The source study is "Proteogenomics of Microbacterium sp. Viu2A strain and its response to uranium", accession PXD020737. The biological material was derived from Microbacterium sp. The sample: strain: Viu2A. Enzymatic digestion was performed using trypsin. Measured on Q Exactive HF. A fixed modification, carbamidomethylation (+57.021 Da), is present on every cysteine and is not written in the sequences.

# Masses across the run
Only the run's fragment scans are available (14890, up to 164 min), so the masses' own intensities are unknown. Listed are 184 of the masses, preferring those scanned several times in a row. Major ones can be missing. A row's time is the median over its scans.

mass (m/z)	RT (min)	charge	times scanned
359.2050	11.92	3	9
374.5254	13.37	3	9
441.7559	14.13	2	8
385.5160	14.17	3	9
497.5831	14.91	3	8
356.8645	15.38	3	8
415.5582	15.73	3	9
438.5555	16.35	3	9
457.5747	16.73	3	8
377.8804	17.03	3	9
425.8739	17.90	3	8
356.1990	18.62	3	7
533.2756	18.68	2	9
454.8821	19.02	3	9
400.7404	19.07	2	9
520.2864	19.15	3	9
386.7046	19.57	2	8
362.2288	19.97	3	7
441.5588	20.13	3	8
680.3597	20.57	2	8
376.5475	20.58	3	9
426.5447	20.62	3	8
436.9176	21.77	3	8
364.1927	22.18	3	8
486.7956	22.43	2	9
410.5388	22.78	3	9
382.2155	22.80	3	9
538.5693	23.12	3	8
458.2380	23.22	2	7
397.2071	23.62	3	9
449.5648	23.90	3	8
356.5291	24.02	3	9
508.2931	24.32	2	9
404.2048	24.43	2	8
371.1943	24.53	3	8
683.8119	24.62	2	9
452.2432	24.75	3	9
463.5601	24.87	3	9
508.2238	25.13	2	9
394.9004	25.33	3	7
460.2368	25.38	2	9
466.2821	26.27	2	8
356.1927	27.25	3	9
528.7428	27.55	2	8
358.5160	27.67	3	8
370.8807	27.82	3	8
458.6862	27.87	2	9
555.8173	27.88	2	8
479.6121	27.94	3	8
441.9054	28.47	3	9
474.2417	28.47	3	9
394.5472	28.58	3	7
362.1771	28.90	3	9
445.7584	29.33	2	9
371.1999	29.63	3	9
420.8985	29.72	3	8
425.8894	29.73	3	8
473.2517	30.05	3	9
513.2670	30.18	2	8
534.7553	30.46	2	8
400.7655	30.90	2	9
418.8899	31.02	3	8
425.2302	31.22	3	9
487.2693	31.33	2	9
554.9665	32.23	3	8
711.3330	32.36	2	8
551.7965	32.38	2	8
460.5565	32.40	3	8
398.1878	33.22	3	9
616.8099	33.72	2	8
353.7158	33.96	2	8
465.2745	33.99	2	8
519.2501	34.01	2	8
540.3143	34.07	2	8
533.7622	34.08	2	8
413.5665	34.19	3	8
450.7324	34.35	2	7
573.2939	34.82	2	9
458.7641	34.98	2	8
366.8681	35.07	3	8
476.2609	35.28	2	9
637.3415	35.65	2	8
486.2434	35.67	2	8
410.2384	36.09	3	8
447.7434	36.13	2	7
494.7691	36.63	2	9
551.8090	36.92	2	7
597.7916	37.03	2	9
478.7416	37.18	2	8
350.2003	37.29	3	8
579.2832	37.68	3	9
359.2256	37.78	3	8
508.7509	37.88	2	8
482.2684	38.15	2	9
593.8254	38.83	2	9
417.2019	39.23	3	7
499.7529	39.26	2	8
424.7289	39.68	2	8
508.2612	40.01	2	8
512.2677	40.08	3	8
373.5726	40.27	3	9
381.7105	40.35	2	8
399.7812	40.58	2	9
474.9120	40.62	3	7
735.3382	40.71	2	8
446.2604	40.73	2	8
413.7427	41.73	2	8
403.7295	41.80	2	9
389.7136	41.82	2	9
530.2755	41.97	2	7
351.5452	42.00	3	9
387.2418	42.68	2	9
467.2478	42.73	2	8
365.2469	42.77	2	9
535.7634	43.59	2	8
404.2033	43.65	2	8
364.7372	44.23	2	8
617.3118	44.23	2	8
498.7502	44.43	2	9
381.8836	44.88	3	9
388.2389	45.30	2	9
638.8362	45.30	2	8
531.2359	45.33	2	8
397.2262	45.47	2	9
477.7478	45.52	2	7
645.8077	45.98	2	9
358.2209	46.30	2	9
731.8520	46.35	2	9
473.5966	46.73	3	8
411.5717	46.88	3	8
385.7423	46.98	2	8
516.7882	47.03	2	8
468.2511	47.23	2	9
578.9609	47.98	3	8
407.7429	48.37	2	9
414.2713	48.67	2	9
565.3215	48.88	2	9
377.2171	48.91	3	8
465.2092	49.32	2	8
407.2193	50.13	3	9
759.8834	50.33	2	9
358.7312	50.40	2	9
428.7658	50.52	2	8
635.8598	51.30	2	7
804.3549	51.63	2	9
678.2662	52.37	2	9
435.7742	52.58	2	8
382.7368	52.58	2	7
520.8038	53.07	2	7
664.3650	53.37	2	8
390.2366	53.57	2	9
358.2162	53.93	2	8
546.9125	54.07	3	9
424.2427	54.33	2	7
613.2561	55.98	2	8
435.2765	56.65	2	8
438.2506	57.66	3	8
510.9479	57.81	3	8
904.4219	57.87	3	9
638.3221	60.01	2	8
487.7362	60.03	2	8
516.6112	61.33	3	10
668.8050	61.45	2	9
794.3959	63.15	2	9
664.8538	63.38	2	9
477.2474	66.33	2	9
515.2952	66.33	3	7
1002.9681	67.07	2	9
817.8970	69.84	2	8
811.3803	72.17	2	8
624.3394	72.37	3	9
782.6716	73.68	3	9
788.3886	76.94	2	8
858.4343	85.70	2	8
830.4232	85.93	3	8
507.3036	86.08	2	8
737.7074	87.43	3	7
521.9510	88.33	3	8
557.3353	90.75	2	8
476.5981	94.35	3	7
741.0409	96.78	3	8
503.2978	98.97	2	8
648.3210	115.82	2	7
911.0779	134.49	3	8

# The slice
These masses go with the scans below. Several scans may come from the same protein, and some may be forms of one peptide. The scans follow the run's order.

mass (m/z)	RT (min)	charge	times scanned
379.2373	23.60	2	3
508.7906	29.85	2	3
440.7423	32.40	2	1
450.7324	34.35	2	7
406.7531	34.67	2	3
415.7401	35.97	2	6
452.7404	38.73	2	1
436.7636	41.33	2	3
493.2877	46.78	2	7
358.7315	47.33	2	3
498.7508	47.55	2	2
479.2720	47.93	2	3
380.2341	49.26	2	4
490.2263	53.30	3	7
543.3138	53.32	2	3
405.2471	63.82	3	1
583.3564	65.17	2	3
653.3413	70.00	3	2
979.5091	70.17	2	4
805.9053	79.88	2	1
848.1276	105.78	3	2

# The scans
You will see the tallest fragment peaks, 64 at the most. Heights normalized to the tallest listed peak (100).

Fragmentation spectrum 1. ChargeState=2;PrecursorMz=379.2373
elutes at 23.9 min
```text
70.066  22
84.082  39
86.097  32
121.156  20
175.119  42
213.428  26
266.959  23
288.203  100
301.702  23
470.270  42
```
Match: GKAAAALR, 90%
Peak identities:
175.119  y1
288.203  y2
470.270  b6
84.082  imm K-NH3
86.097  imm L/I

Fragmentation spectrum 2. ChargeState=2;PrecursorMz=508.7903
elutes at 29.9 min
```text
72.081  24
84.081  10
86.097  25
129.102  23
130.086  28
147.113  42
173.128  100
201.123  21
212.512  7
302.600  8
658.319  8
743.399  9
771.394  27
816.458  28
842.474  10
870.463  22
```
Match: SIGDREIVK, 99%
Peak identities:
147.113  y1
816.458  y7
201.123  b2
658.319  b6
771.394  b7
870.463  b8
129.102  y1-H2O
130.086  y1-NH3
173.128  a2
743.399  a7
842.474  a8
72.081  imm V
84.081  imm K-NH3
86.097  imm L/I

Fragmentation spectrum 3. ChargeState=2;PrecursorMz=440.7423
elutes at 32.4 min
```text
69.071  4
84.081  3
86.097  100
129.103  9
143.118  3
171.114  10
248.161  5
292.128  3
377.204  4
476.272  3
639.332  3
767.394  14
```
Match: IGAYVETK, 99%
Peak identities:
248.161  y2
377.204  y3
476.272  y4
639.332  y5
767.394  y7
171.114  b2
129.103  y1-H2O
143.118  a2
292.128  internal GAY
84.081  imm K-NH3
86.097  imm L/I

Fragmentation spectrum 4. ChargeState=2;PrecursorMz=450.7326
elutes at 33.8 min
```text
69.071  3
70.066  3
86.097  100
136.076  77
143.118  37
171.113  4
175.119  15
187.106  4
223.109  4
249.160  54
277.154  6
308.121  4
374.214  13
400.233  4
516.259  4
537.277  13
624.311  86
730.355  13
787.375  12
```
Match: IYSYGAAR, 99%
Peak identities:
175.119  y1
374.214  y4
537.277  y5
624.311  y6
787.375  y7
277.154  b2
249.160  a2
308.121  internal SYG
86.097  imm L/I
136.076  imm Y

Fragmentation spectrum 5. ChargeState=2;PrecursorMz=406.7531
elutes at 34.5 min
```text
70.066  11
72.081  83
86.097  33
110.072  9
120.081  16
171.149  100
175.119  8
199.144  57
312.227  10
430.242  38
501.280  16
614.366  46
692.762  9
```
Match: VVLAPSAR, 99%
Peak identities:
175.119  y1
430.242  y4
501.280  y5
614.366  y6
199.144  b2
312.227  b3
171.149  a2
70.066  imm P
72.081  imm V
86.097  imm L/I

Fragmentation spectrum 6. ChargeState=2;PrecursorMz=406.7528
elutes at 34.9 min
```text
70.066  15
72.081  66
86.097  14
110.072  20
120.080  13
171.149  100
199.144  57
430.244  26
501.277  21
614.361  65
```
Same precursor as scan 5 and at about the same time. The peaks in common include scan 5's b2, y4, y5 and y6.
Match: VVLAPSAR, 90%
Peak identities:
430.244  y4
501.277  y5
614.361  y6
199.144  b2
171.149  a2
70.066  imm P
72.081  imm V
86.097  imm L/I

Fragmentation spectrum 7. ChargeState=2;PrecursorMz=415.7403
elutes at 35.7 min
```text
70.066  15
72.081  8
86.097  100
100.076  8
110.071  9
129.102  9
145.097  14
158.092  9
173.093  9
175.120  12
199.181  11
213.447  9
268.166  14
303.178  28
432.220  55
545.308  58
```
Match: ATLIEGAR, 99%
Peak identities:
175.120  y1
303.178  y3
432.220  y4
545.308  y5
173.093  b2
158.092  y1-NH3
268.166  b3-H2O
145.097  a2
86.097  imm L/I

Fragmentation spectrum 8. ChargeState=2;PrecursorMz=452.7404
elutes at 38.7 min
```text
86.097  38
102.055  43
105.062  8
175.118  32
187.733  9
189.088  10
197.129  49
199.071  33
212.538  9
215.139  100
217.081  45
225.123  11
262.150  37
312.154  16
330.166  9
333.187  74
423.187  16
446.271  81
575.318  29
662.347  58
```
Match: ELSELASR, 99%
Peak identities:
175.118  y1
262.150  y2
333.187  y3
446.271  y4
575.318  y5
662.347  y6
330.166  b3
225.123  b2-H2O
312.154  b3-H2O
102.055  a1
215.139  a2
189.088  internal SE-CO
199.071  internal SE-H2O
217.081  internal SE
86.097  imm L/I

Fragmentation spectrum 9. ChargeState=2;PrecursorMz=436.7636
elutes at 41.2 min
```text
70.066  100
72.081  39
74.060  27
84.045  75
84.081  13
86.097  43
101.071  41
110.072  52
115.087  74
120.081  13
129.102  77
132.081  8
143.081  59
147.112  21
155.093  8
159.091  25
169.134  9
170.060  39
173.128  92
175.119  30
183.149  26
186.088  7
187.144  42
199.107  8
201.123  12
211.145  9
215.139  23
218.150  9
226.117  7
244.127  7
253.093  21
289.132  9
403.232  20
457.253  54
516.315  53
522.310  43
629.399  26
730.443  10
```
Match: AATLLNAAK, 99%
Peak identities:
147.112  y1
218.150  y2
403.232  y4
516.315  y5
629.399  y6
730.443  y7
143.081  b2
244.127  b3
129.102  y1-H2O
201.123  y2-NH3
226.117  b3-H2O
115.087  a2
74.060  imm T
84.081  imm K-NH3
86.097  imm L/I

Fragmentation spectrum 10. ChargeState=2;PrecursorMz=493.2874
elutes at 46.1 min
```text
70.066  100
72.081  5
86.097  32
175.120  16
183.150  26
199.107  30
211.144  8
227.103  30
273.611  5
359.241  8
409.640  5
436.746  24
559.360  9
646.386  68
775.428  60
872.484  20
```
Match: LPESTVIAR, 99%
Peak identities:
175.120  y1
359.241  y3
559.360  y5
646.386  y6
775.428  y7
872.484  y8
436.746  y8^2
211.144  b2
183.150  a2
199.107  internal PE-CO
227.103  internal PE
70.066  imm P
72.081  imm V
86.097  imm L/I

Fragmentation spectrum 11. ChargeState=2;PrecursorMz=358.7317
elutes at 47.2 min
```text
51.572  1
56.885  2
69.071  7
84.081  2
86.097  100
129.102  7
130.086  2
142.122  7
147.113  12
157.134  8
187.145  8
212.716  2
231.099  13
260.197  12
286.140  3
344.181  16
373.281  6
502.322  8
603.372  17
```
Match: no reliable match

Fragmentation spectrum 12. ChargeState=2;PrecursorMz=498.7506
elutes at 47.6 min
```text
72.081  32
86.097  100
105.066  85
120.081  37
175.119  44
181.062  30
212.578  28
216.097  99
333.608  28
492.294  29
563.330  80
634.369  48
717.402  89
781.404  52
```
Match: SQM(+15.99)AAGFLR, 99%
Peak identities:
175.119  y1
492.294  y4
563.330  y5
634.369  y6
781.404  y7
216.097  b2
717.402  y7-CH4SO
86.097  imm L/I
120.081  imm F

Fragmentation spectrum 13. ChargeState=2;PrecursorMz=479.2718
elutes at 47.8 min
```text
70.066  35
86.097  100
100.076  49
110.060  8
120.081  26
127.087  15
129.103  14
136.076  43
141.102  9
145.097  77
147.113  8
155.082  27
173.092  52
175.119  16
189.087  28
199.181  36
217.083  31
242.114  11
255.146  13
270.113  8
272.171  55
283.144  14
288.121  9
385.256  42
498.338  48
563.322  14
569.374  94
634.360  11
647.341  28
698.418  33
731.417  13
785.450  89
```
Match: ATSEALLPR, 99%
Peak identities:
175.119  y1
272.171  y2
385.256  y3
498.338  y4
569.374  y5
698.418  y6
785.450  y7
173.092  b2
255.146  y2-NH3
155.082  b2-H2O
242.114  b3-H2O
145.097  a2
189.087  internal TS
217.083  internal SE
288.121  internal SEA
70.066  imm P
86.097  imm L/I

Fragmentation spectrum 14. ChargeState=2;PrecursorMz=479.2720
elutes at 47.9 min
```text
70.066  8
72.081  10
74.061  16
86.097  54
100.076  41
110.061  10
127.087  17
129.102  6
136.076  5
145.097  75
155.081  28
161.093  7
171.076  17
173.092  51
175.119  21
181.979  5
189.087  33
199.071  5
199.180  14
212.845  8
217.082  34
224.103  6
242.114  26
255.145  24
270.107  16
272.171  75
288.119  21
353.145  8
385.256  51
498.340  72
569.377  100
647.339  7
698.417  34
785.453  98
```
The same precursor as scan 13 and at about the same time. Shared peaks include scan 13's b2, y1, y2, y3, y4, y5, y6 and y7.
Match: ATSEALLPR, 99%
Peak identities:
175.119  y1
272.171  y2
385.256  y3
498.340  y4
569.377  y5
698.417  y6
785.453  y7
173.092  b2
255.145  y2-NH3
155.081  b2-H2O
242.114  b3-H2O
145.097  a2
161.093  internal TS-CO
171.076  internal TS-H2O
189.087  internal TS
199.071  internal SE-H2O
217.082  internal SE
270.107  internal SEA-H2O
288.119  internal SEA
70.066  imm P
74.061  imm T
86.097  imm L/I

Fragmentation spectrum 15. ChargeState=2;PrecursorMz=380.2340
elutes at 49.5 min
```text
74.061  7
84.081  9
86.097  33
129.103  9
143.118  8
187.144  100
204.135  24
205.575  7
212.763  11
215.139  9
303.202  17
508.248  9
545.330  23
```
Match: TLLEVGK, 95%
Peak identities:
204.135  y2
303.202  y3
545.330  y5
215.139  b2
129.103  y1-H2O
74.061  a1
187.144  a2
84.081  imm K-NH3
86.097  imm L/I

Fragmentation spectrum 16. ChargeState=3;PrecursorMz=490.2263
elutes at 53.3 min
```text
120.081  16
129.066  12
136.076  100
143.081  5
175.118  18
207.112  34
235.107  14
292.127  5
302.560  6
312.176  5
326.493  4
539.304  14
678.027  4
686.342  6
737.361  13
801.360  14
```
Match: GAYAASFDM(+15.99)GGLHR, 99%
Peak identities:
175.118  y1
312.176  y2
539.304  y5
686.342  y6
801.360  y7
129.066  b2
292.127  b3
143.081  internal AA
207.112  internal AY-CO
235.107  internal AY
120.081  imm F
136.076  imm Y

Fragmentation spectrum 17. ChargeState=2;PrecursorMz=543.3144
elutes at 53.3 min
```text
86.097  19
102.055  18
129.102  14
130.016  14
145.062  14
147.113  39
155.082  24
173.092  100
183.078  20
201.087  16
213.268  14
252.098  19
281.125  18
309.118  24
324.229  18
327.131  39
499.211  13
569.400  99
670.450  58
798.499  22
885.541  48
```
Match: EASGATPLLVK, 99%
Peak identities:
147.113  y1
569.400  y5
670.450  y6
798.499  y8
885.541  y9
201.087  b2
129.102  y1-H2O
183.078  b2-H2O
327.131  b4-H2O
499.211  b6-H2O
102.055  a1
173.092  a2
145.062  internal SG
324.229  internal PLL
86.097  imm L/I

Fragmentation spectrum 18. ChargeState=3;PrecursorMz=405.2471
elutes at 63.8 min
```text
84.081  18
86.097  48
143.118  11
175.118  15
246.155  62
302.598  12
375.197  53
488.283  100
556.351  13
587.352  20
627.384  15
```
Match: KAGLSVAVLEAR, 99%
Peak identities:
175.118  y1
246.155  y2
375.197  y3
488.283  y4
587.352  y5
556.351  b6
627.384  b7
84.081  imm K-NH3
86.097  imm L/I

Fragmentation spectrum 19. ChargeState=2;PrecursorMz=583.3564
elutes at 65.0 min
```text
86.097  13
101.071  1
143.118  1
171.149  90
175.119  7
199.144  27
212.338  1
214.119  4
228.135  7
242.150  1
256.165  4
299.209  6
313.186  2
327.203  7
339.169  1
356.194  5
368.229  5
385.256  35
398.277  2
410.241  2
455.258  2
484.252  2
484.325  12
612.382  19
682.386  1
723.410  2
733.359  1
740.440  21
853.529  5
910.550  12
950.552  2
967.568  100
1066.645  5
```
Match: VVGGLQQVPLR, 99%
Peak identities:
175.119  y1
385.256  y3
484.325  y4
612.382  y5
740.440  y6
853.529  y7
910.550  y8
967.568  y9
1066.645  y10
199.144  b2
256.165  b3
313.186  b4
682.386  b7
368.229  y3-NH3
723.410  y6-NH3
171.149  a2
214.119  internal VGG
228.135  internal QV
242.150  internal LQ
327.203  internal VGGL
356.194  internal QQV
86.097  imm L/I
101.071  imm Q

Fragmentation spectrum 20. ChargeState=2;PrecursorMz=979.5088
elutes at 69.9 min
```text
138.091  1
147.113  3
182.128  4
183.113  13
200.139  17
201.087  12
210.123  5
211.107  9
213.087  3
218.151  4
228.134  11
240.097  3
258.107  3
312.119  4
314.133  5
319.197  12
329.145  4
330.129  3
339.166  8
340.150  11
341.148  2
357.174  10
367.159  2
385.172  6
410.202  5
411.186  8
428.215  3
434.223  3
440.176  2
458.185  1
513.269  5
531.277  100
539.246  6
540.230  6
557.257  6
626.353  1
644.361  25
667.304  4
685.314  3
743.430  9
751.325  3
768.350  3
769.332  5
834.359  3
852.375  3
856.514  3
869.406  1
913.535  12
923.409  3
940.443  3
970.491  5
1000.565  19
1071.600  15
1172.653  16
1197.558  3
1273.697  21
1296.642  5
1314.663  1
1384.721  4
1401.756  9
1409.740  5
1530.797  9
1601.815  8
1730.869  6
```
Match: QVEAEQTTASGLVIPDTAK, 99%
Peak identities:
147.113  y1
218.151  y2
319.197  y3
434.223  y4
531.277  y5
644.361  y6
743.430  y7
856.514  y8
913.535  y9
1000.565  y10
1071.600  y11
1172.653  y12
1273.697  y13
1401.756  y14
1530.797  y15
1730.869  y17
228.134  b2
357.174  b3
428.215  b4
557.257  b5
685.314  b6
1314.663  b13
513.269  y5-H2O
626.353  y6-H2O
1384.721  y14-NH3
210.123  b2-H2O
211.107  b2-NH3
339.166  b3-H2O
340.150  b3-NH3
410.202  b4-H2O
411.186  b4-NH3
539.246  b5-H2O
540.230  b5-NH3
667.304  b6-H2O
768.350  b7-H2O
769.332  b7-NH3
869.406  b8-H2O
940.443  b9-H2O
1296.642  b13-H2O
200.139  a2
201.087  internal EA
213.087  internal PD
240.097  internal EQ-H2O
258.107  internal EQ
312.119  internal EAE-H2O
314.133  internal PDT
329.145  internal AEQ
330.129  internal EAE
385.172  internal PDTA
458.185  internal EAEQ

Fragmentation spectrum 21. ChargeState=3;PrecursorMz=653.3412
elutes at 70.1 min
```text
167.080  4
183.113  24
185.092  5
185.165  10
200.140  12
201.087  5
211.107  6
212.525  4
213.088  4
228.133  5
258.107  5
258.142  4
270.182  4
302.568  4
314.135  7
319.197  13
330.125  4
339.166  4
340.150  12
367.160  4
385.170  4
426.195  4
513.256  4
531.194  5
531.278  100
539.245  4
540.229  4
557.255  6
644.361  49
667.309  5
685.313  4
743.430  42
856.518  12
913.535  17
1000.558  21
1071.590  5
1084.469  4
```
Same neutral mass as scan 20, in a different charge state and at about the same time. The peaks in common include that scan's y3, y5, y6, y7, y8, y9, y10 and y11.
Match: QVEAEQTTASGLVIPDTAK, 99%
Peak identities:
319.197  y3
531.278  y5
644.361  y6
743.430  y7
856.518  y8
913.535  y9
1000.558  y10
1071.590  y11
228.133  b2
557.255  b5
685.313  b6
211.107  b2-NH3
339.166  b3-H2O
340.150  b3-NH3
539.245  b5-H2O
540.229  b5-NH3
667.309  b6-H2O
200.140  a2
185.092  internal PD-CO
201.087  internal EA
213.088  internal PD
258.107  internal EQ
270.182  internal GLV
314.135  internal PDT
385.170  internal PDTA

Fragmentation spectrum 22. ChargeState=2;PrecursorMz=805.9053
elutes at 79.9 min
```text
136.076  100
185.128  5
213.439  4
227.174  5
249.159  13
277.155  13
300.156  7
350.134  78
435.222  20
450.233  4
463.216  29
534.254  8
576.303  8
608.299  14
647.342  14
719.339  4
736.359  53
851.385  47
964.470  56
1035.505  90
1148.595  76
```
Match: ADYILAIDQGTTSSR, 99%
Peak identities:
450.233  y4
608.299  y6
736.359  y7
851.385  y8
964.470  y9
1035.505  y10
1148.595  y11
350.134  b3
463.216  b4
576.303  b5
647.342  b6
534.254  y5-NH3
719.339  y7-NH3
435.222  a4
185.128  internal LA
227.174  internal IL
249.159  internal YI-CO
277.155  internal YI
300.156  internal AID
136.076  imm Y

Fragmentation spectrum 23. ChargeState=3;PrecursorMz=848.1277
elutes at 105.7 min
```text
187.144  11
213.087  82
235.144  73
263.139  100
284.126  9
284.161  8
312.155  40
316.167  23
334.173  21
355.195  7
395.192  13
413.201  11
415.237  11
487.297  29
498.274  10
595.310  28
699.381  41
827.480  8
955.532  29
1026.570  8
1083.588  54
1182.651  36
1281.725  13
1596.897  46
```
Match: VYAPDVTSLPFAVVGAGAKPDAAAVR, 90%
Peak identities:
487.297  y5
699.381  y7
827.480  y8
955.532  y10
1026.570  y11
1083.588  y12
1182.651  y13
1281.725  y14
1596.897  y17
263.139  b2
334.173  b3
316.167  b3-H2O
235.144  a2
213.087  internal PD
284.126  internal APD
312.155  internal PDV
413.201  internal PDVT
415.237  internal PFAV

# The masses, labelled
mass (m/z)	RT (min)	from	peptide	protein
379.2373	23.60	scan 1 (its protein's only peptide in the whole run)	GKAAAALR	Uncharacterized protein (A0ACD4B8D7) (rests on one peptide)
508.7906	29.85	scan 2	SIGDREIVK	leuS
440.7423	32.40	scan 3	IGAYVETK	glmU
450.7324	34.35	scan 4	IYSYGAAR	Ketoacyl-ACP synthase III (A0ACD4BAV6)
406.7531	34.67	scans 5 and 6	VVLAPSAR	Glycosyltransferase family 2 protein (A0AAD3X5U6)
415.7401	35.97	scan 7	ATLIEGAR	murE
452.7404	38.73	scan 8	ELSELASR	murE
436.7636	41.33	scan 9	AATLLNAAK	poxB
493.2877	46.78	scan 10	LPESTVIAR	Ketoacyl-ACP synthase III (A0ACD4BAV6)
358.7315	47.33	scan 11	unknown	-
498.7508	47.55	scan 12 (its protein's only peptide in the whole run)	SQM(+15.99)AAGFLR	Arsenate reductase ArsC (A0AAJ5VCU2) (rests on one peptide)
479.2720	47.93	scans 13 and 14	ATSEALLPR	poxB
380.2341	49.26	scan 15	TLLEVGK	Beta sliding clamp (A0A4Y4B4R4)
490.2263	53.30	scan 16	GAYAASFDM(+15.99)GGLHR	FAD-dependent oxidoreductase (A0ACD4B479)
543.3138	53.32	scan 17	EASGATPLLVK	pyrD
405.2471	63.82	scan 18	KAGLSVAVLEAR	FAD-dependent oxidoreductase (A0ACD4B479)
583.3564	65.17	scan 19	VVGGLQQVPLR	FAD-dependent oxidoreductase (A0ACD4B479)
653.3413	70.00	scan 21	QVEAEQTTASGLVIPDTAK	groES
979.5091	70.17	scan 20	QVEAEQTTASGLVIPDTAK	groES
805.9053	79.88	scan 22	ADYILAIDQGTTSSR	glpK
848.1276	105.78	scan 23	VYAPDVTSLPFAVVGAGAKPDAAAVR	pepA

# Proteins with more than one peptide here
- Scans 4 and 10: 2 peptides of Ketoacyl-ACP synthase III (NMQ05_08235, A0ACD4BAV6, Microbacterium maritypicum). These scans cover residues 16-23 and 274-282 of its 333 residues.
- Scans 7 and 8: 2 peptides of UDP-N-acetylmuramyl-tripeptide synthetase (murE, A0AAD3ZZK8, Microbacterium maritypicum). These scans cover residues 11-18 and 441-448 of its 529 residues.
- Scans 9, 13 and 14: 2 peptides of Pyruvate dehydrogenase [ubiquinone] (poxB, A0A4Y4B5I4, Microbacterium maritypicum). These scans cover residues 192-200 and 312-320 of its 574 residues.
- Scans 16, 18 and 19: 3 peptides of FAD-dependent oxidoreductase (NMQ05_14310, A0ACD4B479, Microbacterium maritypicum). These scans cover residues 26-37, 210-220 and 392-405 of its 460 residues.